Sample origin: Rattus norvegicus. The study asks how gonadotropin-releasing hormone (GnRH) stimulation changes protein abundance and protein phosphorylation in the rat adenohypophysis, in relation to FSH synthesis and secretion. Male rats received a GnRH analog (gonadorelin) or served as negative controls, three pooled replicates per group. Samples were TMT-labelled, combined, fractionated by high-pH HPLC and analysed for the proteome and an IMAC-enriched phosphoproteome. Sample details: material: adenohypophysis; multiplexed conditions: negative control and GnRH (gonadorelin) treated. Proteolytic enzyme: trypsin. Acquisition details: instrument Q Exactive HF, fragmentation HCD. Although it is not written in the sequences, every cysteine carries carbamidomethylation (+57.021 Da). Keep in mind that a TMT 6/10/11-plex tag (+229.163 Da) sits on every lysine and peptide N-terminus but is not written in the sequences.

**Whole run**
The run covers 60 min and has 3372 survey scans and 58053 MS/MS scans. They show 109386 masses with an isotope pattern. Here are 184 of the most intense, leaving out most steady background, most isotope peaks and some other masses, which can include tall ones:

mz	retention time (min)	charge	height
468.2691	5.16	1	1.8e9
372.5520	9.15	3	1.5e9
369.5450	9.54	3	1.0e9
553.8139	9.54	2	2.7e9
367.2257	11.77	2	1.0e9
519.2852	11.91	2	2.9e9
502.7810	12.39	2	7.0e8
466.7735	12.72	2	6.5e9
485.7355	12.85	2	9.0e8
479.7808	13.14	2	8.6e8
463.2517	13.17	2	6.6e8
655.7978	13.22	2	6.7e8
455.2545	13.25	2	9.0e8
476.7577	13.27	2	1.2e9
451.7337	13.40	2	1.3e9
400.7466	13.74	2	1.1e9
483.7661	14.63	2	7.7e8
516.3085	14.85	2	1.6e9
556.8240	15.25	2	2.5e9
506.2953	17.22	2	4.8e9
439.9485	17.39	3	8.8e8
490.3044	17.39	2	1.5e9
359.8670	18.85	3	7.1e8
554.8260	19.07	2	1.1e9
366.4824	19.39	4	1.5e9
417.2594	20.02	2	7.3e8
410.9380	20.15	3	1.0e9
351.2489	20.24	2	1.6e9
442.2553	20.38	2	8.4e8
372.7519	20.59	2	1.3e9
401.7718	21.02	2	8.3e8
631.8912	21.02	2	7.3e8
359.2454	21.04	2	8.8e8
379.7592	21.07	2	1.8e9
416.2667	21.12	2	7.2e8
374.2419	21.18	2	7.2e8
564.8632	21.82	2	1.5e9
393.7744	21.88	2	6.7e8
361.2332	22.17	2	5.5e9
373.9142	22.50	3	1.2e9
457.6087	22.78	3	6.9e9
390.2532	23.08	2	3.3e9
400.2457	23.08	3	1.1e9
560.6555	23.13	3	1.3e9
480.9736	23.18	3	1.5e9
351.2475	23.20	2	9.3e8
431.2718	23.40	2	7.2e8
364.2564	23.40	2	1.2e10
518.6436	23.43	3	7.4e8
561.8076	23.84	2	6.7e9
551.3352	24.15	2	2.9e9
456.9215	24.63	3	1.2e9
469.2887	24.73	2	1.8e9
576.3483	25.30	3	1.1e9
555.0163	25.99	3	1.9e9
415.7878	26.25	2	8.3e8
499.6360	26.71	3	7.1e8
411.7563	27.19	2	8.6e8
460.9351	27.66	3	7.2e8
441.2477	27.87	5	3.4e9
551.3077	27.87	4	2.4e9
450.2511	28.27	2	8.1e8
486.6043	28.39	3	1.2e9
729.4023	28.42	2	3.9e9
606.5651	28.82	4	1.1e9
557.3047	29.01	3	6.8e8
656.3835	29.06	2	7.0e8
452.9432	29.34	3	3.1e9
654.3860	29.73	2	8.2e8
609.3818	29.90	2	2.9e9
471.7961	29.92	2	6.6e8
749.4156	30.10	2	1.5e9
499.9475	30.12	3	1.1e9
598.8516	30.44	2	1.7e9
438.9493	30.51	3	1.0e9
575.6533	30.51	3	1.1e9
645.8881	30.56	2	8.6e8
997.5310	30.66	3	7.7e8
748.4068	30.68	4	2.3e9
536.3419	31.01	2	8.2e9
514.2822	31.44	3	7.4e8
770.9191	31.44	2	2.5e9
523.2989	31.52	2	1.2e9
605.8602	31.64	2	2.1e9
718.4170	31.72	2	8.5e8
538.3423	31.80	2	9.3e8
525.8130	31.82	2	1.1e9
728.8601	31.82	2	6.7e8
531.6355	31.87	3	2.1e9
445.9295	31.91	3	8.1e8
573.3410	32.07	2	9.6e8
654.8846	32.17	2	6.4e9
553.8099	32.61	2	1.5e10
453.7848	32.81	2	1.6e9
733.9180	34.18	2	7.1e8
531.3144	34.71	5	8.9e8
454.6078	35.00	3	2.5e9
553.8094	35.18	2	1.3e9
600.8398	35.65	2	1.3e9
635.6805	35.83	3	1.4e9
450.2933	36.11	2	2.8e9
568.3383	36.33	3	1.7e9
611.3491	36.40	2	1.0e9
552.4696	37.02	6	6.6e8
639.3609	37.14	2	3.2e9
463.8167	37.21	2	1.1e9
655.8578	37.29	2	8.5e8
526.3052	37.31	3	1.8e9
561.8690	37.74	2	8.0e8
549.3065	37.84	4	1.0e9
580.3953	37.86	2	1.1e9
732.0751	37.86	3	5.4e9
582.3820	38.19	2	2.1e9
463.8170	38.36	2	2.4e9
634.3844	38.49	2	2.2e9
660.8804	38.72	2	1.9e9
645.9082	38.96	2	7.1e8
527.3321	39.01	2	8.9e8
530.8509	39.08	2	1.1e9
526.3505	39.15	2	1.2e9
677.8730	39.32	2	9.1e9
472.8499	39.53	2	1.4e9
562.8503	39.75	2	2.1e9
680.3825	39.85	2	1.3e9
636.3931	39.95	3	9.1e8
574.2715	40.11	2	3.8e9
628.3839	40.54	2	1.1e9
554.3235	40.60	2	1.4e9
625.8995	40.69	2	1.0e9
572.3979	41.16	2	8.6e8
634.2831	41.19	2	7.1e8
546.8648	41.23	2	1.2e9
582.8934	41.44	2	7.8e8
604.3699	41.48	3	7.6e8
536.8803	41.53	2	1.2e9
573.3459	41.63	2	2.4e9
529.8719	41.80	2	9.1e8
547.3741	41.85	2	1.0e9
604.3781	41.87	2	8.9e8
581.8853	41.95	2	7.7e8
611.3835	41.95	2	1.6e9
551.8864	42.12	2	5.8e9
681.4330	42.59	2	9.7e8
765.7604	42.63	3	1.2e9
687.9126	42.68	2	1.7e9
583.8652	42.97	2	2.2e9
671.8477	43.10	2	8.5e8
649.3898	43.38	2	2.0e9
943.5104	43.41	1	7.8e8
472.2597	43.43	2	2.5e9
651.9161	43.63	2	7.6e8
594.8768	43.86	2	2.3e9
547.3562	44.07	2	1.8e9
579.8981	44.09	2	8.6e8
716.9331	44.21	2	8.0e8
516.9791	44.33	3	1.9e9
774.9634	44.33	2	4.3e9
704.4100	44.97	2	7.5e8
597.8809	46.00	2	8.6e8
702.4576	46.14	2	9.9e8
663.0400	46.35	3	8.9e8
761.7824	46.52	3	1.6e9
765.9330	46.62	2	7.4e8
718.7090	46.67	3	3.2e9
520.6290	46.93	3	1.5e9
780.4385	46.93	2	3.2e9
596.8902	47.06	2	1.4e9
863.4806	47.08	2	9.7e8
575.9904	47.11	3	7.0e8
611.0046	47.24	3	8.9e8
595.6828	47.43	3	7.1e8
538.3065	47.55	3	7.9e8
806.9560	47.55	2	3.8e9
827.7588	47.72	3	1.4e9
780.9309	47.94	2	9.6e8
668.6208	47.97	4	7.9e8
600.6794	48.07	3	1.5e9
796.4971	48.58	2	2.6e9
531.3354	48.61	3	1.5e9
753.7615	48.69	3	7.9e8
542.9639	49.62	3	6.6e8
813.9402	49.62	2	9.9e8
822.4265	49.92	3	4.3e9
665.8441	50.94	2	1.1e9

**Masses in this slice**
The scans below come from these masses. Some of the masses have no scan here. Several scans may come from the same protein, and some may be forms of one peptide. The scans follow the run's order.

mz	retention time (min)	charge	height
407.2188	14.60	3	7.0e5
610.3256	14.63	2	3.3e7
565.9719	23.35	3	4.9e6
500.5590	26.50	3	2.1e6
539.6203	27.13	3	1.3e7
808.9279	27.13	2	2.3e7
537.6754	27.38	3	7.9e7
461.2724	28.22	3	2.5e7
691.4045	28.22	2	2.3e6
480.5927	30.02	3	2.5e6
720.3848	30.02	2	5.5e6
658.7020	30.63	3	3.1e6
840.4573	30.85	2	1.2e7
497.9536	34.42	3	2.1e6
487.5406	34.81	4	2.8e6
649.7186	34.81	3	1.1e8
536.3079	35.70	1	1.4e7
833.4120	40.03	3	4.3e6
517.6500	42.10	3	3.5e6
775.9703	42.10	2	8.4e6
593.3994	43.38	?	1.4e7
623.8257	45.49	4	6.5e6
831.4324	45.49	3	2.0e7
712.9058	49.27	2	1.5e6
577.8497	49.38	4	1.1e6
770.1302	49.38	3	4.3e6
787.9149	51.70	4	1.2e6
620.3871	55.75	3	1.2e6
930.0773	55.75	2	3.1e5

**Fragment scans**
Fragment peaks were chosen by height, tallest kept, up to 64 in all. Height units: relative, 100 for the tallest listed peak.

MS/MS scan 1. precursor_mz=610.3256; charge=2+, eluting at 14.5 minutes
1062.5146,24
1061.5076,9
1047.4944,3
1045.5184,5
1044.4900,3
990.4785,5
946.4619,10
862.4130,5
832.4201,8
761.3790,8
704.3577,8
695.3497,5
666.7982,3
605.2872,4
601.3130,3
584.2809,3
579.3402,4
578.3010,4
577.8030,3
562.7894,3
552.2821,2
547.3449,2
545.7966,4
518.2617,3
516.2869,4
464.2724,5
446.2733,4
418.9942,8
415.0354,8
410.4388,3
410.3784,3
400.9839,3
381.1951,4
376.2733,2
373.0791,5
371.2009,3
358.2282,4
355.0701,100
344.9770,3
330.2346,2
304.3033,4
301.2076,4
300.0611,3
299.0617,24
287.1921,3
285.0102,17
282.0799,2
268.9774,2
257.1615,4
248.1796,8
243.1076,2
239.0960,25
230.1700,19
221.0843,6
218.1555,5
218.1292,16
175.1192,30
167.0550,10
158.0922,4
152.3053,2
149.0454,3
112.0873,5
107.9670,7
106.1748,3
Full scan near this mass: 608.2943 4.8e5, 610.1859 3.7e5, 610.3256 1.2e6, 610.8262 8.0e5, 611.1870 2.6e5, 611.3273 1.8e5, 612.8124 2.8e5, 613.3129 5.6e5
Peak assignments: 175.1192 is y1 +R, 516.2869 is y5, 862.4130 is y8 +CSV, 287.1921 is b1 +G, 358.2282 is b2 +A, 518.2617 is b3 +C, 605.2872 is b4 +S, 704.3577 is b5 +V, 761.3790 is b6 +G, 832.4201 is b7 +A, 946.4619 is b8 +N, 1045.5184 is b9 +V, 158.0922 is y1-NH3, 257.1615 is y2-NH3, 371.2009 is y3-NH3, 330.2346 is a2, 601.3130 is parent-H2O 2+, 243.1076 is internal GAN, 112.0873 is immonium R-NH3, 230.1700 is cleaved tag
Matches:
1) GACSVGANVR [near certain]

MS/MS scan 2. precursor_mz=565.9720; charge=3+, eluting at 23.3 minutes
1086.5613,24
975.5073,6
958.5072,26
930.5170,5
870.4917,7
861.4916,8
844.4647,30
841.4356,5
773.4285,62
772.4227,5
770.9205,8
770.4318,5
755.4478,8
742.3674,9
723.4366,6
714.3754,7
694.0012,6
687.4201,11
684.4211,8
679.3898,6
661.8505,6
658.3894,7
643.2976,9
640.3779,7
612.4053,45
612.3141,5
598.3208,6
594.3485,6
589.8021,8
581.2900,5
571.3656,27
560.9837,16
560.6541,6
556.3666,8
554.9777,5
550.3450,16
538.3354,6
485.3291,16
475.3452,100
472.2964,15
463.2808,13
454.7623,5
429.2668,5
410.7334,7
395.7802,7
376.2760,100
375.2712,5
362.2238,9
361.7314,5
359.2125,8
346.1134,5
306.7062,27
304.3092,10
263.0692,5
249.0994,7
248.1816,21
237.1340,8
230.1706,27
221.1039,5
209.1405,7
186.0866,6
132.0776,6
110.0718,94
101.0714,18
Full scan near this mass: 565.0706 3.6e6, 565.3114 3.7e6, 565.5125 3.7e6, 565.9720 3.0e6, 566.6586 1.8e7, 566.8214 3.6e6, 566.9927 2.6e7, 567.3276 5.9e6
Peak assignments: 376.2760 is y1 +K, 550.3450 is y3 +SS, 679.3898 is y4 +E, 485.3291 is b3 +LAA, 556.3666 is b4 +A, 684.4211 is b5 +Q, 755.4478 is b6 +A, 870.4917 is b7 +D, 101.0714 is immonium Q, 230.1706 is cleaved tag
Matches:
1) LAAAQADM(+15.99)ESSK [near certain]
Probably co-isolated: ELVSDANQHVK (3+, m/z 566.66): 472.2964 is b2, 475.3452 is y2, 571.3656 is b3, 612.4053 is y3, 773.4285 is b5, 844.4647 is b6, 958.5072 is b7, 1086.5613 is b8

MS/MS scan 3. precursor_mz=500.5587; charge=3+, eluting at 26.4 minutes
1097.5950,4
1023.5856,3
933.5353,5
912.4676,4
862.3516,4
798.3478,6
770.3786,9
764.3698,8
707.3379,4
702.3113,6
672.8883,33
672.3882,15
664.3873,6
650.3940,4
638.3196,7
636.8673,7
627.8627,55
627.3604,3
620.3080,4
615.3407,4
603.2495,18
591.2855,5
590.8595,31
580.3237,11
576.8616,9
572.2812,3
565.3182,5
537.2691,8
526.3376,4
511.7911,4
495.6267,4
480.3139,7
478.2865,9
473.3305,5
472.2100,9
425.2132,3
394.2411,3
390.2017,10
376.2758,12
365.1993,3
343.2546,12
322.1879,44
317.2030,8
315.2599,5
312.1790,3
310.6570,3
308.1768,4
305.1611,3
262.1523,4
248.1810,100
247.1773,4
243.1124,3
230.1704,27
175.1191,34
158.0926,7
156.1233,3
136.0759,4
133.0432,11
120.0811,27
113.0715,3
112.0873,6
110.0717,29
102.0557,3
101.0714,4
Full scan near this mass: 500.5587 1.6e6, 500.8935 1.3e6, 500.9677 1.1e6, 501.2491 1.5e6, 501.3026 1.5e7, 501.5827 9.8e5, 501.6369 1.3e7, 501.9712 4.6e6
Peak assignments: 175.1191 is y1 +R, 312.1790 is y2 +H, 472.2100 is y3 +C, 603.2495 is y4 +M, 702.3113 is y5 +V, 862.3516 is y6 +C, 390.2017 is b1 +C, 537.2691 is b2 +F, 638.3196 is b3 +T, 798.3478 is b4 +C, 158.0926 is y1-NH3, 620.3080 is b3-H2O, 110.0717 is immonium H, 112.0873 is immonium R-NH3, 120.0811 is immonium F, 133.0432 is immonium C(cam), 230.1704 is cleaved tag
Matches:
1) CFTCVMCHR [near certain]

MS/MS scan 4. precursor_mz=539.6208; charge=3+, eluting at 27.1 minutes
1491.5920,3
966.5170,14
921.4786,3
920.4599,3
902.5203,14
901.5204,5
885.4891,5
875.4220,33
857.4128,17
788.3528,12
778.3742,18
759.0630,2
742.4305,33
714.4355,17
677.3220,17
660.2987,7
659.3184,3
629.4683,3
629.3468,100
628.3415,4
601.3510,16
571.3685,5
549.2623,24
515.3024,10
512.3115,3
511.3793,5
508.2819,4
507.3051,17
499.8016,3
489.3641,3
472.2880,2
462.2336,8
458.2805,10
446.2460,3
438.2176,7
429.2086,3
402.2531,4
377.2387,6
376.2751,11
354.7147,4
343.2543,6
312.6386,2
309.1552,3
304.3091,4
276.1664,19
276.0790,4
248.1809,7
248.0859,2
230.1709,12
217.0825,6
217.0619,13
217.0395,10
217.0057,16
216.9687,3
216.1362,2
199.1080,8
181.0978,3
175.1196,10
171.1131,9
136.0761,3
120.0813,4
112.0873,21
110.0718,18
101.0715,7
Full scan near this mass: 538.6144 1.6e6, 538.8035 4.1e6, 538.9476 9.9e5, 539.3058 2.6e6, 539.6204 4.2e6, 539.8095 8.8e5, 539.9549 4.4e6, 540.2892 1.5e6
Peak assignments: 175.1196 is y1 +R, 276.1664 is y2 +T, 462.2336 is y4 +GE, 549.2623 is y5 +S, 677.3220 is y6 +Q, 778.3742 is y7 +T, 875.4220 is y8 +P, 438.2176 is y8 2+, 343.2543 is b1 +L, 458.2805 is b2 +D, 515.3024 is b3 +G, 629.3468 is b4 +N, 742.4305 is b5 +L, 659.3184 is y6-H2O, 660.2987 is y6-NH3, 857.4128 is y8-H2O, 429.2086 is y8-H2O 2+, 601.3510 is a4, 714.4355 is a5, 171.1131 is internal PT-CO, 181.0978 is internal PT-H2O, 199.1080 is internal PT, 101.0715 is immonium Q, 112.0873 is immonium R-NH3, 230.1709 is cleaved tag
Matches:
1) LDGNLPTQSGETR [near certain]

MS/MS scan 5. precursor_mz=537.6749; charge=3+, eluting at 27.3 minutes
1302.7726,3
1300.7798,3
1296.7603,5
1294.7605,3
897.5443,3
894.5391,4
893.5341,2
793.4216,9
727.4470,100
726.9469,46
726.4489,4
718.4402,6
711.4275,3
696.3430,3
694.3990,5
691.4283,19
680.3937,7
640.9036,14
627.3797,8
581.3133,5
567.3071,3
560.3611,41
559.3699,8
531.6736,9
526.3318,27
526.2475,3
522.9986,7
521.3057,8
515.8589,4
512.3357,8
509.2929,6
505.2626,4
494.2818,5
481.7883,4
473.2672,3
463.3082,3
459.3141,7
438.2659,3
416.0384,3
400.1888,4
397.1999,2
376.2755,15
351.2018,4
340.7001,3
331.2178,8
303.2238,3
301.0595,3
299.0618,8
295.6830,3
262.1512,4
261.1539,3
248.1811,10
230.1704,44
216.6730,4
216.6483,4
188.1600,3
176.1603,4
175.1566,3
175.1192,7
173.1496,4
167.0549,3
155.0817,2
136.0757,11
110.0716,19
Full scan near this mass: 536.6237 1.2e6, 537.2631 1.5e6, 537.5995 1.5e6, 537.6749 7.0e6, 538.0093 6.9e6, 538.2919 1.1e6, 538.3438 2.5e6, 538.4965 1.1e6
Peak assignments: 376.2755 is y1 +K, 463.3082 is y2 +S, 560.3611 is y3 +P, 459.3141 is y4 2+ +K, 515.8589 is y5 2+ +L, 559.3699 is y6 2+ +S, 640.9036 is y7 2+ +Y, 331.2178 is b1 +T, 494.2818 is b2 +Y, 581.3133 is b3 +S, 694.3990 is b4 +L, 526.3318 is b5 2+ +K, 303.2238 is a1, 531.6736 is parent-H2O 3+, 136.0757 is immonium Y, 230.1704 is cleaved tag
Matches:
1) TYSLKPSK [near certain]

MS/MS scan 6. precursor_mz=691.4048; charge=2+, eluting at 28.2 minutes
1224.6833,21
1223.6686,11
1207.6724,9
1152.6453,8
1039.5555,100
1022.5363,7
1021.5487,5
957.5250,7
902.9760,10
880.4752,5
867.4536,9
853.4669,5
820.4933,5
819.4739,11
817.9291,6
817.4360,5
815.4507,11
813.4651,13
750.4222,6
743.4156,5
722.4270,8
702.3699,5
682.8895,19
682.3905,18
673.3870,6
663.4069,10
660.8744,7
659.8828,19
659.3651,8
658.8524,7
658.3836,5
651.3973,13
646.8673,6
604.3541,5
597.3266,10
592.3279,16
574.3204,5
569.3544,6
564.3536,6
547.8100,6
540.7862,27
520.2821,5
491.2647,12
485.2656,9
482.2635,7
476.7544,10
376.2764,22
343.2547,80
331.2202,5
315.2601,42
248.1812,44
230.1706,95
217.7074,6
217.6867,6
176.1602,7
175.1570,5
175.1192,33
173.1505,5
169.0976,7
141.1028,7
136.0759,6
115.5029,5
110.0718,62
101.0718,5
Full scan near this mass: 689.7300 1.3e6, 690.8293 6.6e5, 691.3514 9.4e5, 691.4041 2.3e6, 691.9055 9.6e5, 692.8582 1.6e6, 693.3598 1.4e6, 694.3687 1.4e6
Peak assignments: 175.1192 is y1 +R, 813.4651 is y7, 1039.5555 is y9 +PE, 520.2821 is y9 2+, 343.2547 is b1 +L, 569.3544 is b3 +PE, 743.4156 is b5 +SS, 880.4752 is b6 +H, 491.2647 is b7 2+ +T, 547.8100 is b8 2+ +L, 604.3541 is b9 2+ +L, 1021.5487 is y9-H2O, 1022.5363 is y9-NH3, 482.2635 is b7-H2O 2+, 315.2601 is a1, 682.8895 is parent-NH3 2+, 110.0718 is immonium H, 230.1706 is cleaved tag
Matches:
1) LPESSHTLLR [near certain]

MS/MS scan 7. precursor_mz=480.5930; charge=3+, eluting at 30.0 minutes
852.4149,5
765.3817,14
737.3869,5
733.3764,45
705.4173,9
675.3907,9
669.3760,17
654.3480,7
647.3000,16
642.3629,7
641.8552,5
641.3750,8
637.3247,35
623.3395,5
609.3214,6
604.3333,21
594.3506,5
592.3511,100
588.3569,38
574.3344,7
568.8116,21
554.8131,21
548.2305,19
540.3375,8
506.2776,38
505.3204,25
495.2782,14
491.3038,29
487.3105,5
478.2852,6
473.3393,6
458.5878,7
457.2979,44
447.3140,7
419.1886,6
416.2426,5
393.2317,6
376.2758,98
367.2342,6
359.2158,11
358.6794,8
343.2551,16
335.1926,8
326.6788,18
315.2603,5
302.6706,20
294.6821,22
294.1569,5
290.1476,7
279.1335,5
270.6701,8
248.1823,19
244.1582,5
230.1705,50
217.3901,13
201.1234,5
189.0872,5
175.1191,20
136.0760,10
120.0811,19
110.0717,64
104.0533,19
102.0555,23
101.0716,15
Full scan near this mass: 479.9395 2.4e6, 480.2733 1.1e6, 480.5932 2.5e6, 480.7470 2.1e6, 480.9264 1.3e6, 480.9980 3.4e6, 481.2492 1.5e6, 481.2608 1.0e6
Peak assignments: 376.2758 is y1 +K, 491.3038 is y2 +D, 588.3569 is y3 +P, 294.6821 is y3 2+, 675.3907 is y4 +S, 359.2158 is b1 +E, 506.2776 is b2 +F, 637.3247 is b3 +M, 765.3817 is b4 +Q, 852.4149 is b5 +S, 478.2852 is a2, 737.3869 is a4, 101.0716 is immonium Q, 102.0555 is immonium E, 104.0533 is immonium M, 120.0811 is immonium F, 230.1705 is cleaved tag
Matches:
1) EFMQSPDK [near certain]

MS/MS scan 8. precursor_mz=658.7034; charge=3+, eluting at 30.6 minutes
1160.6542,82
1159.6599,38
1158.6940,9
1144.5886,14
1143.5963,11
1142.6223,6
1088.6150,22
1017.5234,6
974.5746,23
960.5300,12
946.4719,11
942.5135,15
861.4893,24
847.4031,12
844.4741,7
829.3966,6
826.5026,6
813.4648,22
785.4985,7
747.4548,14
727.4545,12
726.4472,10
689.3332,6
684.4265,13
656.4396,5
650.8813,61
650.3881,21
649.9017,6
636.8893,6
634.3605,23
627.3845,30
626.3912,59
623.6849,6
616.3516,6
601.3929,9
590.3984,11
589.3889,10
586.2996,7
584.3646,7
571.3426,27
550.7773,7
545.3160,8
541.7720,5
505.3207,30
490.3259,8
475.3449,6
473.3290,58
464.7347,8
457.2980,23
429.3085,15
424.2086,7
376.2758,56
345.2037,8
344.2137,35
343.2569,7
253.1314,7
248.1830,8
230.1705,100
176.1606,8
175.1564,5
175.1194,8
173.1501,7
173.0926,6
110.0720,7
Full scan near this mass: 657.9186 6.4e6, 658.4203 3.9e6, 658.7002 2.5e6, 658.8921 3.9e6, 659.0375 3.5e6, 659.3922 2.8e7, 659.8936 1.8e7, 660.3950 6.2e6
Peak assignments: 376.2758 is y1 +K, 473.3290 is y2 +P, 601.3929 is y3 +Q, 785.4985 is y5 +AI, 689.3332 is b5, 847.4031 is b7 +GT, 946.4719 is b8 +V, 1017.5234 is b9 +A, 584.3646 is y3-NH3, 829.3966 is b7-H2O, 230.1705 is cleaved tag
Matches:
1) SEGAN(+0.98)GTVATAAIQPK [very likely]

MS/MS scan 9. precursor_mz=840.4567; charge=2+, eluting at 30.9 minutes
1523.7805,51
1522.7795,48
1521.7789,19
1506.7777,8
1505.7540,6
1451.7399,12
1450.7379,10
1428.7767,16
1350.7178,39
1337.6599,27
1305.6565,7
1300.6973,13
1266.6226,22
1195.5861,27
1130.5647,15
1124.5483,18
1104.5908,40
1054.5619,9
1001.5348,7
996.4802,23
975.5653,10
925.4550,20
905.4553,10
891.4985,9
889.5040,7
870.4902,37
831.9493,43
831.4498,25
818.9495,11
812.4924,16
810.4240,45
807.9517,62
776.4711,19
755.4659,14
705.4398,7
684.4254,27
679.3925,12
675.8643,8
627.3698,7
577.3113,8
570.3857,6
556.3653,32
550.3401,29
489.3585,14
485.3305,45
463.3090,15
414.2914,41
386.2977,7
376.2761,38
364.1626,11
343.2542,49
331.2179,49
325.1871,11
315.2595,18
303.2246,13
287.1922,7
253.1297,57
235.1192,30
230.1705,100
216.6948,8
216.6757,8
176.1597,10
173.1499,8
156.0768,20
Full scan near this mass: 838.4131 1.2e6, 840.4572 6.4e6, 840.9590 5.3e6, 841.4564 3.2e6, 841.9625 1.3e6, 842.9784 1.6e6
Against scan 2, this peptide measures about 16.00 Da lighter. Recurring here: scan 2's b3, b4, b5, b7, y1, y3 and y4.
Peak assignments: 376.2761 is y1 +K, 463.3090 is y2 +S, 550.3401 is y3 +S, 679.3925 is y4 +E, 810.4240 is y5 +M, 925.4550 is y6 +D, 996.4802 is y7 +A, 1124.5483 is y8 +Q, 1195.5861 is y9 +A, 1266.6226 is y10 +A, 1337.6599 is y11 +A, 343.2542 is b1 +L, 414.2914 is b2 +A, 485.3305 is b3 +A, 556.3653 is b4 +A, 684.4254 is b5 +Q, 755.4659 is b6 +A, 870.4902 is b7 +D, 1001.5348 is b8 +M, 1130.5647 is b9 +E, 315.2595 is a1, 386.2977 is a2, 831.4498 is parent-H2O 2+, 831.9493 is parent-NH3 2+, 230.1705 is cleaved tag
Matches:
1) LAAAQADMESSK [near certain]

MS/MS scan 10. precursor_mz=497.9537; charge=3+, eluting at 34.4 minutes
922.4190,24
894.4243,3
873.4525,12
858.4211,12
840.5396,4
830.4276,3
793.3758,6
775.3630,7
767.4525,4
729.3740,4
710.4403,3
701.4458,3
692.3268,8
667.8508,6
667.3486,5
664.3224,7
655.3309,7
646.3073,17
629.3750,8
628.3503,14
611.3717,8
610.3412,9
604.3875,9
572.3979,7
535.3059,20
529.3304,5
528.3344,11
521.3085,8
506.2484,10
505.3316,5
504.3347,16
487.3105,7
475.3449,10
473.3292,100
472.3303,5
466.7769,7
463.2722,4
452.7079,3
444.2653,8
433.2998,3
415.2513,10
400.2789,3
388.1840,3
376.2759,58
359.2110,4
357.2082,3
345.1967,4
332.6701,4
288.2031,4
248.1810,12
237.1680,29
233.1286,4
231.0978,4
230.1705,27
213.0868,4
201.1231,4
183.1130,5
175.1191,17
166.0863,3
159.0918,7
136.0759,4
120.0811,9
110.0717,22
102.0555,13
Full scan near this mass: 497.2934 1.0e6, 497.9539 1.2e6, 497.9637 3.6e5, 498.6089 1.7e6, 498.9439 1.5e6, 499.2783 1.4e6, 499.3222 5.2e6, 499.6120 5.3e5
Peak assignments: none made
Matches: not identified

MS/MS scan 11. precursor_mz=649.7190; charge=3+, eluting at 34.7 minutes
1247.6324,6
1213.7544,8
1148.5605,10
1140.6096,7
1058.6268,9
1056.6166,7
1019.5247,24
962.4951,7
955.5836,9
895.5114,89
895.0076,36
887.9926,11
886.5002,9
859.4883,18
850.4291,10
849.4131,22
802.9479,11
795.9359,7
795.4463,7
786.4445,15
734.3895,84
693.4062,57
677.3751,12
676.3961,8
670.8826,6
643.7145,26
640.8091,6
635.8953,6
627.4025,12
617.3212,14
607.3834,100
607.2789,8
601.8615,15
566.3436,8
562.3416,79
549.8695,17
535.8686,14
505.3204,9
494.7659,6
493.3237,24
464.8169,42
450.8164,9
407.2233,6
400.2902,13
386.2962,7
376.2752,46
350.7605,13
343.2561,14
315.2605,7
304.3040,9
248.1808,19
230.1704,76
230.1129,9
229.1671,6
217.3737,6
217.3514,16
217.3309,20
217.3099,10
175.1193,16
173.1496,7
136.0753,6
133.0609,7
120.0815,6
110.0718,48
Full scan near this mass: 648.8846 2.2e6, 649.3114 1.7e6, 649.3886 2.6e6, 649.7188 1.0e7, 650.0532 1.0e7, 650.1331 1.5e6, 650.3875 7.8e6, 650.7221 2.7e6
Peak assignments: 376.2752 is y1 +K, 505.3204 is y2 +E, 562.3416 is y3 +G, 677.3751 is y4 +D, 734.3895 is y5 +G, 849.4131 is y6 +D, 962.4951 is y7 +L, 1019.5247 is y8 +G, 1148.5605 is y9 +E, 1247.6324 is y10 +V, 802.9479 is y11 2+ +K, 343.2561 is b1 +L, 350.7605 is b2 2+ +K, 400.2902 is b3 2+ +V, 464.8169 is b4 2+ +E, 493.3237 is b5 2+ +G, 549.8695 is b6 2+ +L, 1213.7544 is b7 +D, 607.3834 is b7 2+, 635.8953 is b8 2+ +G, 693.4062 is b9 2+ +D, 786.4445 is b11 2+ +GE, 315.2605 is a1, 643.7145 is parent-H2O 3+, 230.1704 is cleaved tag
Matches:
1) LKVEGLDGDGEK [near certain]

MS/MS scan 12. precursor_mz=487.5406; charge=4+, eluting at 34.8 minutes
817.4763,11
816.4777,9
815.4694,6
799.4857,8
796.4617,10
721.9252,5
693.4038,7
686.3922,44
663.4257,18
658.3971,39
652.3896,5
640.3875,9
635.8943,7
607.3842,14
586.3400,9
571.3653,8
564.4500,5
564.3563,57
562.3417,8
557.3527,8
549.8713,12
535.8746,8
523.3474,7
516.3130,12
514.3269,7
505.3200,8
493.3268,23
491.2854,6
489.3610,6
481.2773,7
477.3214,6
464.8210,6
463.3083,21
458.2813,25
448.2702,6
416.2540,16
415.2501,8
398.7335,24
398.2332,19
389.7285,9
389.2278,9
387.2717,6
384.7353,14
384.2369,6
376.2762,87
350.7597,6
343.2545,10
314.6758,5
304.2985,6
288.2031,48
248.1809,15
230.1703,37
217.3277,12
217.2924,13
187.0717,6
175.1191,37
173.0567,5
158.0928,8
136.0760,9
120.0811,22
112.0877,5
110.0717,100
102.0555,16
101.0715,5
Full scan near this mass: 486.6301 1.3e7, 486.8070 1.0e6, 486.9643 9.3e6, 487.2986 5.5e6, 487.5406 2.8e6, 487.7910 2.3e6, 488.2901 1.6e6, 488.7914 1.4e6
Same neutral mass as scan 11, in a different charge state and at about the same time. Recurring here: scan 11's b5 2+, b6 2+, b7 2+, b8 2+, b9 2+, y1, y2 and y3.
Peak assignments: 376.2762 is y1 +K, 505.3200 is y2 +E, 562.3417 is y3 +G, 343.2545 is b1 +L, 350.7597 is b2 2+ +K, 464.8210 is b4 2+ +VE, 493.3268 is b5 2+ +G, 549.8713 is b6 2+ +L, 607.3842 is b7 2+ +D, 635.8943 is b8 2+ +G, 693.4038 is b9 2+ +D, 721.9252 is b10 2+ +G, 102.0555 is immonium E, 230.1703 is cleaved tag
Matches:
1) LKVEGLDGDGEK [near certain]
Probably co-isolated: IDLSHVTSK (3+, m/z 486.63): 458.2813 is b2, 463.3083 is y2, 564.3563 is y3, 571.3653 is b3, 658.3971 is b4, 663.4257 is y4

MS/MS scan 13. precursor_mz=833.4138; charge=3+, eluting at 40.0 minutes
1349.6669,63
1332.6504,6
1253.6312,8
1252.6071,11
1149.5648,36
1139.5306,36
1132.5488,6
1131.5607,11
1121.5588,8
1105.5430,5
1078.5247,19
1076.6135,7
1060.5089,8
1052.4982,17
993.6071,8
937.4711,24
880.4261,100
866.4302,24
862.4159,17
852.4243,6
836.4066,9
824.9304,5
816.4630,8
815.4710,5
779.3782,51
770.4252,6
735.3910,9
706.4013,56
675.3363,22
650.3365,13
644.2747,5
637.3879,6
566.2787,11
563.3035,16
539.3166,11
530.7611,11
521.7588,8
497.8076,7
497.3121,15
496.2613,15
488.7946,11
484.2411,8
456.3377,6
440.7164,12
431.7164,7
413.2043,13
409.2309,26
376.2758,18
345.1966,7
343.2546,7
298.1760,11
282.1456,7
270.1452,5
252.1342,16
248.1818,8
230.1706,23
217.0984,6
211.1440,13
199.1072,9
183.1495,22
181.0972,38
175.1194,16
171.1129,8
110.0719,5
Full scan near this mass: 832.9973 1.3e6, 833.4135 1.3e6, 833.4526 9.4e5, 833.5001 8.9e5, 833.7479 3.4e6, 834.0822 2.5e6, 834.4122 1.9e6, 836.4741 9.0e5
Peak assignments: 175.1194 is y1 +R, 409.2309 is y3 +PH, 496.2613 is y4 +S, 706.4013 is y6 +PL, 866.4302 is y7 +C, 937.4711 is y8 +A, 1052.4982 is y9 +D, 1139.5306 is y10 +S, 1252.6071 is y11 +L, 1349.6669 is y12 +P, 675.3363 is y12 2+, 345.1966 is b1 +D, 563.3035 is b3 +FA, 650.3365 is b4 +S, 779.3782 is b5 +E, 880.4261 is b6 +T, 1078.5247 is b8 +PT, 1149.5648 is b9 +A, 1332.6504 is y12-NH3, 862.4159 is b6-H2O, 1060.5089 is b8-H2O, 1131.5607 is b9-H2O, 171.1129 is internal TP-CO, 181.0972 is internal TP-H2O, 183.1495 is internal PL-CO, 199.1072 is internal TP, 211.1440 is internal PL, 252.1342 is internal PTA-H2O, 270.1452 is internal PTA, 298.1760 is internal PLS, 413.2043 is internal PLSD, 484.2411 is internal PLSDA, 644.2747 is internal PLSDAC, 110.0719 is immonium H, 230.1706 is cleaved tag
Matches:
1) DFASETPTAPLSDACPLSPHR [near certain]

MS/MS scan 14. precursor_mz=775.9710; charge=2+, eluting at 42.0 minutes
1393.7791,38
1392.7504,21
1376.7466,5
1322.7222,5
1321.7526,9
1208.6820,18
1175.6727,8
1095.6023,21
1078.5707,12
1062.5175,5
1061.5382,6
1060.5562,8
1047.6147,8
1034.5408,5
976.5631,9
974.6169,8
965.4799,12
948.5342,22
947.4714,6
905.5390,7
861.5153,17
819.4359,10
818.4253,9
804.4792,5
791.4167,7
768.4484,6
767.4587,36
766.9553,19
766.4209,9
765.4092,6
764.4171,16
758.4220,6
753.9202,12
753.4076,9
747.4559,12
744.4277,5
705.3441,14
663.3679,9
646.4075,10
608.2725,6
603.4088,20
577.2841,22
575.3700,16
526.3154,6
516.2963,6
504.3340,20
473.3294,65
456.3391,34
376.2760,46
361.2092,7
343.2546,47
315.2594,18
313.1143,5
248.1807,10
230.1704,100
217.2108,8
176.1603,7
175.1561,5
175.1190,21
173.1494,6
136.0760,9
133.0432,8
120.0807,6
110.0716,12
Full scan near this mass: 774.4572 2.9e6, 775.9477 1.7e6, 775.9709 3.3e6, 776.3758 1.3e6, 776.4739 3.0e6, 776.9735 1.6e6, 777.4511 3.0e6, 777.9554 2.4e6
Peak assignments: 376.2760 is y1 +K, 504.3340 is y2 +Q, 575.3700 is y3 +A, 646.4075 is y4 +A, 747.4559 is y5 +T, 948.5342 is y7 +SN, 1095.6023 is y8 +F, 1208.6820 is y9 +L, 343.2546 is b1 +L, 456.3391 is b2 +L, 603.4088 is b3 +F, 804.4792 is b5 +SN, 905.5390 is b6 +T, 976.5631 is b7 +A, 1047.6147 is b8 +A, 1175.6727 is b9 +Q, 1078.5707 is y8-NH3, 315.2594 is a1, 766.9553 is parent-H2O 2+, 767.4587 is parent-NH3 2+, 120.0807 is immonium F, 230.1704 is cleaved tag
Matches:
1) LLFSNTAAQK [near certain]

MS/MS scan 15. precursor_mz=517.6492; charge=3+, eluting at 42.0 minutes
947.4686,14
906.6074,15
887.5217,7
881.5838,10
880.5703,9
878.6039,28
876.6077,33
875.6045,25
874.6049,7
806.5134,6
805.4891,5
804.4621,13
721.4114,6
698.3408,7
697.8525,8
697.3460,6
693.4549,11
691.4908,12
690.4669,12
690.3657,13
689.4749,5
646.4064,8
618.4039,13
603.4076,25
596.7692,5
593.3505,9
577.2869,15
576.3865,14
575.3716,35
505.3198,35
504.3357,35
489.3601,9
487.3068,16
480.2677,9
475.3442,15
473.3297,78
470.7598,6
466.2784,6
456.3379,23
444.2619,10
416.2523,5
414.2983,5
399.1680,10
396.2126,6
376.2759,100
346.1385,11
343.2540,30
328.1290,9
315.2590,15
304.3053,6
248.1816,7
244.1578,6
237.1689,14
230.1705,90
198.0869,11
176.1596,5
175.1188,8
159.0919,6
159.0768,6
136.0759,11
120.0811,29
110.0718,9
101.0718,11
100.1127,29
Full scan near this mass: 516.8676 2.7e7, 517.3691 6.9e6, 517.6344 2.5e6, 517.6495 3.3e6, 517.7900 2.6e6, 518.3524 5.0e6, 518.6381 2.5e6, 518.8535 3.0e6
The same neutral mass as scan 14, at another charge and at about the same time. Recurring here: scan 14's b1, b2, b3, y1, y2, y3 and y4.
Peak assignments: 376.2759 is y1 +K, 504.3357 is y2 +Q, 575.3716 is y3 +A, 646.4064 is y4 +A, 343.2540 is b1 +L, 456.3379 is b2 +L, 603.4076 is b3 +F, 487.3068 is y2-NH3, 244.1578 is y2-NH3 2+, 887.5217 is b6-H2O, 315.2590 is a1, 101.0718 is immonium Q, 120.0811 is immonium F, 230.1705 is cleaved tag
Matches:
1) LLFSNTAAQK [near certain]

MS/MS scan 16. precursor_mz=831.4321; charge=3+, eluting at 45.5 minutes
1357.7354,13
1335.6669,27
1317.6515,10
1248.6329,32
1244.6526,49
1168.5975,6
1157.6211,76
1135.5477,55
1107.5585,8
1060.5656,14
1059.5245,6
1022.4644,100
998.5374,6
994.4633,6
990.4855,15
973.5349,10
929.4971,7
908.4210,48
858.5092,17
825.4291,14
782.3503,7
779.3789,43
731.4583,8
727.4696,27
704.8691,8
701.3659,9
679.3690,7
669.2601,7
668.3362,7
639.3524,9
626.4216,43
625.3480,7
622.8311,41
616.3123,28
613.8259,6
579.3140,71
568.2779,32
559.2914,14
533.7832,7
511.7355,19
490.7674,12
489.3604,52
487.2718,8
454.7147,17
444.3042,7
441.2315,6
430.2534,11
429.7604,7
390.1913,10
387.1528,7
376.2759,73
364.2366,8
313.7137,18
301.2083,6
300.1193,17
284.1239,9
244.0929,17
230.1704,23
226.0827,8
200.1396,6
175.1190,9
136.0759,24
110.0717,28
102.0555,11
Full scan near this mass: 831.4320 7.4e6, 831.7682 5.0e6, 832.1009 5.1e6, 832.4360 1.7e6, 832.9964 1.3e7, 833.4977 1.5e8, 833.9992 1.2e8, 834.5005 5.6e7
Peak assignments: 376.2759 is y1 +K, 489.3604 is y2 +I, 626.4216 is y3 +H, 313.7137 is y3 2+, 727.4696 is y4 +T, 364.2366 is y4 2+, 858.5092 is y5 +M, 429.7604 is y5 2+, 973.5349 is y6 +D, 487.2718 is y6 2+, 1060.5656 is y7 +S, 1157.6211 is y8 +P, 579.3140 is y8 2+, 1244.6526 is y9 +S, 622.8311 is y9 2+, 1357.7354 is y10 +L, 679.3690 is y10 2+, 301.2083 is b1 +A, 430.2534 is b2 +E, 559.2914 is b3 +E, 616.3123 is b4 +G, 779.3789 is b5 +Y, 908.4210 is b6 +E, 1022.4644 is b7 +N, 1135.5477 is b8 +L, 1248.6329 is b9 +L, 1335.6669 is b10 +S, 613.8259 is y9-H2O 2+, 1317.6515 is b10-H2O, 994.4633 is a7, 1107.5585 is a8, 825.4291 is parent-H2O 3+, 226.0827 is internal EN-H2O, 244.0929 is internal EN, 300.1193 is internal PSD, 387.1528 is internal SPSD, 102.0555 is immonium E, 110.0717 is immonium H, 136.0759 is immonium Y, 230.1704 is cleaved tag
Matches:
1) AEEGYENLLSPSDMTHIK [near certain]

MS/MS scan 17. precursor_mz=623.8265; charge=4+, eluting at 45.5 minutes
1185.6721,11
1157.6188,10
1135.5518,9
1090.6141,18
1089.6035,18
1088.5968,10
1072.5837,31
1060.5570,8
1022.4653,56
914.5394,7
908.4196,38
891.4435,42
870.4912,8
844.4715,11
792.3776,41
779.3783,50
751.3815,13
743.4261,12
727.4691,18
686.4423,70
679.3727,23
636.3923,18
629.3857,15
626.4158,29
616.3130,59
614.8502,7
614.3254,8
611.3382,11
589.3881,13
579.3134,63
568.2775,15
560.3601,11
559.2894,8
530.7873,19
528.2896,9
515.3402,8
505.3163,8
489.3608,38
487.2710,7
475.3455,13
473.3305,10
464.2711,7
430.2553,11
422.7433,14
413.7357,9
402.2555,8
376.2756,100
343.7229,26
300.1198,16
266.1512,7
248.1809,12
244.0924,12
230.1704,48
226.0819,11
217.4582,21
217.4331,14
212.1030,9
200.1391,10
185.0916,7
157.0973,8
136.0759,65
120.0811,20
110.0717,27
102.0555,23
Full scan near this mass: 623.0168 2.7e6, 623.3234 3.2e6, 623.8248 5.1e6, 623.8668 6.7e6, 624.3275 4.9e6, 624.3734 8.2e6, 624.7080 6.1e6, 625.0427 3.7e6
The same neutral mass as scan 16, in a different charge state and at about the same time. Recurring here: scan 16's y2, y3, y4, y6 2+, y7, y8, y8 2+ and y10 2+.
Peak assignments: 376.2756 is y1 +K, 489.3608 is y2 +I, 626.4158 is y3 +H, 727.4691 is y4 +T, 487.2710 is y6 2+ +DM, 1060.5570 is y7 +S, 530.7873 is y7 2+, 1157.6188 is y8 +P, 579.3134 is y8 2+, 679.3727 is y10 2+ +LS, 430.2553 is b2 +AE, 559.2894 is b3 +E, 616.3130 is b4 +G, 779.3783 is b5 +Y, 908.4196 is b6 +E, 1022.4653 is b7 +N, 1135.5518 is b8 +L, 402.2555 is a2, 751.3815 is a5, 157.0973 is internal SP-CO, 185.0916 is internal SP, 226.0819 is internal EN-H2O, 244.0924 is internal EN, 300.1198 is internal PSD, 102.0555 is immonium E, 110.0717 is immonium H, 136.0759 is immonium Y, 230.1704 is cleaved tag
Matches:
1) AEEGYENLLSPSDMTHIK [near certain]
Probably co-isolated: TALNNTLDLPNVK (3+, m/z 624.37): 475.3455 is y2, 515.3402 is b3, 589.3881 is y3, 629.3857 is b4, 686.4423 is y4, 743.4261 is b5, 844.4715 is b6, 1072.5837 is b8, 1185.6721 is b9

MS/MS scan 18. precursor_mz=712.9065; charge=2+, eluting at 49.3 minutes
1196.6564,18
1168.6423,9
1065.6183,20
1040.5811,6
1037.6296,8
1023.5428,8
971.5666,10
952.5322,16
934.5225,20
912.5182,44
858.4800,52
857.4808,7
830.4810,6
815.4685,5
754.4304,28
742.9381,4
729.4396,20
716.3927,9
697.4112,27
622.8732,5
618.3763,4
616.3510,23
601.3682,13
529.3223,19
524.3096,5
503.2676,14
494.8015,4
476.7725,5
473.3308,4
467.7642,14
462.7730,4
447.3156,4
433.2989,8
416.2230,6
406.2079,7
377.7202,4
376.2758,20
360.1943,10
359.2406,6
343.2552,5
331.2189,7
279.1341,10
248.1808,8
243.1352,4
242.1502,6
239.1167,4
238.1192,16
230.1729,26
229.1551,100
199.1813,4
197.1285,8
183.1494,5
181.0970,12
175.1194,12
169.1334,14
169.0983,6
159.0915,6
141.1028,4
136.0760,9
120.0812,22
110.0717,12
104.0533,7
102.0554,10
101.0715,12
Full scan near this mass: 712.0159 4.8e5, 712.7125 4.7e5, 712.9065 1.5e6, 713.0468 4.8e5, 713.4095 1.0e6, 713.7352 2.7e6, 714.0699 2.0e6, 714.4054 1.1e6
Peak assignments: 229.1551 is y2 +PL, 360.1943 is y3 +M, 331.2189 is b1 +T, 529.3223 is b3 +PT, 697.4112 is b5 +PA, 754.4304 is b6 +G, 952.5322 is b8 +PT, 1065.6183 is b9 +I, 1196.6564 is b10 +M, 934.5225 is b8-H2O, 104.0533 is immonium M, 230.1729 is cleaved tag
Matches:
1) TPTPAGPTIMPL [near certain]

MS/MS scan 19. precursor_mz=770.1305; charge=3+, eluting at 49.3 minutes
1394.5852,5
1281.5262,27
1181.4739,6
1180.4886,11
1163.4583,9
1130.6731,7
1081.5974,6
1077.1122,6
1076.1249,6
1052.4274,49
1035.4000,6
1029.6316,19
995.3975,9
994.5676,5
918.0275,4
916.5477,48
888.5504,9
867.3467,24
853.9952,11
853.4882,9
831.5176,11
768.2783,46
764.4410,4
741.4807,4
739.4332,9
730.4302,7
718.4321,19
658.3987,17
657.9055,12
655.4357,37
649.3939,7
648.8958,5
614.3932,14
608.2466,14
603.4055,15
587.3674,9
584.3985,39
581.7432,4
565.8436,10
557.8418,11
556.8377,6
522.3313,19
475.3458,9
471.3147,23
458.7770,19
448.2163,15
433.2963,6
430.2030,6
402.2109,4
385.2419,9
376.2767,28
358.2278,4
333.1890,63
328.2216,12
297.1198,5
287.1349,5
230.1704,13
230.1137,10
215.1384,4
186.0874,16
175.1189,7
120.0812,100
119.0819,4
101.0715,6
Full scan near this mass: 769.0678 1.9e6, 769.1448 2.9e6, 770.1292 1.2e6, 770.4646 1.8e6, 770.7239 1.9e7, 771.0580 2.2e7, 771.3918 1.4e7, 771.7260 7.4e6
Peak assignments: 376.2767 is y1 +K, 475.3458 is y2 +V, 603.4055 is y3 +Q, 718.4321 is y4 +D, 831.5176 is y5 +L, 994.5676 is y6 +Y, 1081.5974 is y7 +S, 522.3313 is b5 2+, 557.8418 is b6 2+ +A, 614.3932 is b7 2+ +L, 657.9055 is b8 2+ +S, 739.4332 is b9 2+ +Y, 853.4882 is b11 2+ +LD, 648.8958 is b8-H2O 2+, 649.3939 is b8-NH3 2+, 730.4302 is b9-H2O 2+, 101.0715 is immonium Q, 230.1704 is cleaved tag, 853.9952 is b11 2+ iso1
Matches:
1) LKVEDALSYLDQVK [near certain]

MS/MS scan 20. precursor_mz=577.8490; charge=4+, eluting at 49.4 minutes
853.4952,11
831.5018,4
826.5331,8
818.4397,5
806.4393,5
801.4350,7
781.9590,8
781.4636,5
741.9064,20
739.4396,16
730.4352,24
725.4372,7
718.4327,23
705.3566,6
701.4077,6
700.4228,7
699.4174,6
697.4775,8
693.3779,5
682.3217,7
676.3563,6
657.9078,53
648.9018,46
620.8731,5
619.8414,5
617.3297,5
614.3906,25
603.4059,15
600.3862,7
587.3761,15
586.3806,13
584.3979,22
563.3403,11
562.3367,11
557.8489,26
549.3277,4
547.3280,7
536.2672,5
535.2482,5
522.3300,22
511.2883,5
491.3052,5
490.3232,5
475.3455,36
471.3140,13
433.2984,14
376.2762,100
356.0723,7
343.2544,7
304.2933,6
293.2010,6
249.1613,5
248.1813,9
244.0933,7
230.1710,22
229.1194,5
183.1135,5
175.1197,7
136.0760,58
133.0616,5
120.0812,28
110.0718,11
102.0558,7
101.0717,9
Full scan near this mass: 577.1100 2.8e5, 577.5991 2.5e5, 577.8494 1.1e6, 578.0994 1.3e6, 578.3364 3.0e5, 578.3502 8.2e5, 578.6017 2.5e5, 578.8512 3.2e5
Same neutral mass as scan 19, at another charge and at about the same time. The peaks in common include scan 19's b7 2+, b8 2+, b9 2+, b11 2+, y1, y2, y3 and y4.
Peak assignments: 376.2762 is y1 +K, 475.3455 is y2 +V, 603.4059 is y3 +Q, 718.4327 is y4 +D, 343.2544 is b1 +L, 522.3300 is b5 2+, 557.8489 is b6 2+ +A, 614.3906 is b7 2+ +L, 657.9078 is b8 2+ +S, 739.4396 is b9 2+ +Y, 853.4952 is b11 2+ +LD, 586.3806 is y3-NH3, 700.4228 is y4-H2O, 701.4077 is y4-NH3, 648.9018 is b8-H2O 2+, 730.4352 is b9-H2O 2+, 229.1194 is internal VE, 244.0933 is internal DQ, 101.0717 is immonium Q, 102.0558 is immonium E, 136.0760 is immonium Y, 230.1710 is cleaved tag
Matches:
1) LKVEDALSYLDQVK [near certain]

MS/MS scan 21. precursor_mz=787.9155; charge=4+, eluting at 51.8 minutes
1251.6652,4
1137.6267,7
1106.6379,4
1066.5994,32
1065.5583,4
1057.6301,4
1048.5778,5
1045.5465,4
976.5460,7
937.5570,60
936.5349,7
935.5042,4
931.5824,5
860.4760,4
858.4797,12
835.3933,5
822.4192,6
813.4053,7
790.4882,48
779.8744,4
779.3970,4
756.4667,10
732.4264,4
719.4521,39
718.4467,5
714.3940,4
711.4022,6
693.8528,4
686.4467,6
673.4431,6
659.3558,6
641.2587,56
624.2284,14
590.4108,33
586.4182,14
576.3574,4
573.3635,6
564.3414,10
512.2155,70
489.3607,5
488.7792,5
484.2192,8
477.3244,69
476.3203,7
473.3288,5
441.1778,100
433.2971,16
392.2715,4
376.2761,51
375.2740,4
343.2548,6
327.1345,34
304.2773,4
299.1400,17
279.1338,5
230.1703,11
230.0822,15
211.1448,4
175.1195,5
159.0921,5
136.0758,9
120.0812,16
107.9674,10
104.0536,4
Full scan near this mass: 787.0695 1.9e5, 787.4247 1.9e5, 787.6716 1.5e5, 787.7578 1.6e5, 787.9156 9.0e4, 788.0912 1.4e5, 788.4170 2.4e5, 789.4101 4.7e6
Peak assignments: 376.2761 is y1 +K, 489.3607 is y2 +L, 586.4182 is y3 +P, 673.4431 is y4 +S, 659.3558 is b4, 822.4192 is b5 +Y, 935.5042 is b6 +L, 104.0536 is immonium M, 120.0812 is immonium F, 136.0758 is immonium Y, 230.1703 is cleaved tag
Matches:
1) ESVNYLESQQN(+0.98)M(+15.99)FLIPTSFSPLK as its M+1 isotope [toss-up]
2) ESVNYLESQ(+0.98)QNM(+15.99)FLIPTSFSPLK as its M+1 isotope [long shot]
3) ESVNYLESQQ(+0.98)NM(+15.99)FLIPTSFSPLK as its M+1 isotope [long shot]

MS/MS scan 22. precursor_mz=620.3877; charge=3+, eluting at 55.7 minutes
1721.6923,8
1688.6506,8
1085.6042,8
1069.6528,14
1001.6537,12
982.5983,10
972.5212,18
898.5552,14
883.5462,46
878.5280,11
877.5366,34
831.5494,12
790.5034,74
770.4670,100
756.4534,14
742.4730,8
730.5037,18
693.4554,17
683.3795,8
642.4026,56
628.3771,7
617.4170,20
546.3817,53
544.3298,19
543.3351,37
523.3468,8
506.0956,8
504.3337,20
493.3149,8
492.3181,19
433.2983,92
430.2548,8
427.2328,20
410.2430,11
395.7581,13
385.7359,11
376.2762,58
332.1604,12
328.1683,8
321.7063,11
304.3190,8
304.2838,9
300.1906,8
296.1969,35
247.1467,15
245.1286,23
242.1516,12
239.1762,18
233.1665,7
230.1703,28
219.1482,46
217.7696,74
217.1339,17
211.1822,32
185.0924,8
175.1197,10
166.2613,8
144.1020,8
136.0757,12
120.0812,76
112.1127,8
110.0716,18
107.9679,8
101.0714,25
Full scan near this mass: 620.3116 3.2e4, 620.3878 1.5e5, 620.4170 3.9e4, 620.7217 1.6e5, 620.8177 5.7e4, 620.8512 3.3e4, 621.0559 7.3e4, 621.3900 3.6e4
Peak assignments: 376.2762 is y1 +K, 433.2983 is y2 +G, 546.3817 is y3 +L, 693.4554 is y4 +F, 790.5034 is y5 +P, 395.7581 is y5 2+, 877.5366 is y6 +S, 430.2548 is b2 +AE, 543.3351 is b3 +L, 642.4026 is b4 +V, 770.4670 is b5 +Q, 883.5462 is b6 +L, 1069.6528 is b8 +VS, 742.4730 is a5, 185.0924 is internal SP, 217.1339 is internal PF-CO, 242.1516 is internal QL, 245.1286 is internal PF, 300.1906 is internal LVS, 332.1604 is internal SPF, 101.0714 is immonium Q, 120.0812 is immonium F, 230.1703 is cleaved tag
Matches:
1) AELVQLVSPFLGK [near certain]

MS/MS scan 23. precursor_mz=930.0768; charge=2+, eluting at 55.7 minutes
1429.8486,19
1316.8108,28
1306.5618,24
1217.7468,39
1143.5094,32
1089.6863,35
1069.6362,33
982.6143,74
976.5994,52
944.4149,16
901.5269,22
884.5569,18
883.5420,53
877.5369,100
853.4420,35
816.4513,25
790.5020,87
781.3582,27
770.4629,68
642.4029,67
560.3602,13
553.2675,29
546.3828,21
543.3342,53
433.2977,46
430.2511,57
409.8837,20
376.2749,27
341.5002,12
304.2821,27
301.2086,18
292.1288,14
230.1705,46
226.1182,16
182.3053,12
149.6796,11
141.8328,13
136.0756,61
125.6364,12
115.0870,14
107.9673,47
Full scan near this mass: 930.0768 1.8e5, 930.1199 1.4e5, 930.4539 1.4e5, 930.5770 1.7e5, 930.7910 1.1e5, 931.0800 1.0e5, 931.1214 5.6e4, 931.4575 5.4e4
Same neutral mass as scan 22, in a different charge state and at about the same time. The peaks in common include scan 22's b5, b6, b8, y1, y2, y3, y5 and y6.
Peak assignments: 376.2749 is y1 +K, 433.2977 is y2 +G, 546.3828 is y3 +L, 790.5020 is y5 +PF, 877.5369 is y6 +S, 976.5994 is y7 +V, 1089.6863 is y8 +L, 1217.7468 is y9 +Q, 1316.8108 is y10 +V, 301.2086 is b1 +A, 430.2511 is b2 +E, 543.3342 is b3 +L, 642.4029 is b4 +V, 770.4629 is b5 +Q, 883.5420 is b6 +L, 982.6143 is b7 +V, 1069.6362 is b8 +S, 230.1705 is cleaved tag
Matches:
1) AELVQLVSPFLGK [near certain]

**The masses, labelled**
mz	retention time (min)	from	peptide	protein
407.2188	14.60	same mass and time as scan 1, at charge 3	GACSVGANVR	Tubulin-specific chaperone D (A6HLP7)
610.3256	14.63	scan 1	GACSVGANVR	Tubulin-specific chaperone D (A6HLP7)
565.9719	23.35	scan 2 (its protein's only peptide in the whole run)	LAAAQADM(+15.99)ESSK	Guk1 (rests on one peptide)
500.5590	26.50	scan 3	CFTCVMCHR	Lpp
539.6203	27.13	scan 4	LDGNLPTQSGETR	Tubulin-specific chaperone D (A6HLP7)
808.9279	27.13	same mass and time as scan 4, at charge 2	LDGNLPTQSGETR	Tubulin-specific chaperone D (A6HLP7)
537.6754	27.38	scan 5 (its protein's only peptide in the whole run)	TYSLKPSK	Nipsnap3b (rests on one peptide)
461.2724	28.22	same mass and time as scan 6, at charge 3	LPESSHTLLR	Tubulin-specific chaperone D (A6HLP7)
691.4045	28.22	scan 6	LPESSHTLLR	Tubulin-specific chaperone D (A6HLP7)
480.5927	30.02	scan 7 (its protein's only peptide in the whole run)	EFMQSPDK	Pacc1 (rests on one peptide)
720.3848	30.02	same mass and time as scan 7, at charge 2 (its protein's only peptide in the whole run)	EFMQSPDK	Pacc1 (rests on one peptide)
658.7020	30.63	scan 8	SEGAN(+0.98)GTVATAAIQPK	Sh3kbp1
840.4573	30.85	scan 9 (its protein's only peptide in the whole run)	LAAAQADMESSK	Guk1 (rests on one peptide)
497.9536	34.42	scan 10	unknown	-
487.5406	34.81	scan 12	LKVEGLDGDGEK	Lrpap1
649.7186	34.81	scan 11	LKVEGLDGDGEK	Lrpap1
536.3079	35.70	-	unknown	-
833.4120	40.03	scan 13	DFASETPTAPLSDACPLSPHR	Mprip
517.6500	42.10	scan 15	LLFSNTAAQK	Sin3a
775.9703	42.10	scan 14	LLFSNTAAQK	Sin3a
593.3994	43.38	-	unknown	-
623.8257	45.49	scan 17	AEEGYENLLSPSDMTHIK	Lrpap1
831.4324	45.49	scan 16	AEEGYENLLSPSDMTHIK	Lrpap1
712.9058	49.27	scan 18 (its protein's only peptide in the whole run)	TPTPAGPTIMPL	Qki (rests on one peptide)
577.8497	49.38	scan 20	LKVEDALSYLDQVK	Sin3a
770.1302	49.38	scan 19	LKVEDALSYLDQVK	Sin3a
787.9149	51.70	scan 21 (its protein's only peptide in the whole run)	ESVNYLESQQN(+0.98)M(+15.99)FLIPTSFSPLK as its M+1 isotope (only a guess)	Nipsnap3b, if the peptide is right (rests on one peptide)
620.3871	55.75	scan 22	AELVQLVSPFLGK	Sin3a
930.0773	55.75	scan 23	AELVQLVSPFLGK	Sin3a

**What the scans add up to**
- Scans 1, 4 and 6: 3 peptides of Tubulin-specific chaperone D (rCG_35584, A6HLP7). These scans cover residues 170-182, 285-294 and 457-466 of its 1172 residues.
- Scans 11, 12, 16 and 17: 2 peptides of Alpha-2-macroglobulin receptor-associated protein (Lrpap1, Q99068). These scans cover residues 99-110 and 199-216 of its 360 residues.
- Scans 14, 15, 19, 20, 22 and 23: 3 peptides of Paired amphipathic helix protein Sin3a (Sin3a, D3ZBP2). These scans cover residues 121-134, 499-511 and 867-876 of its 1277 residues.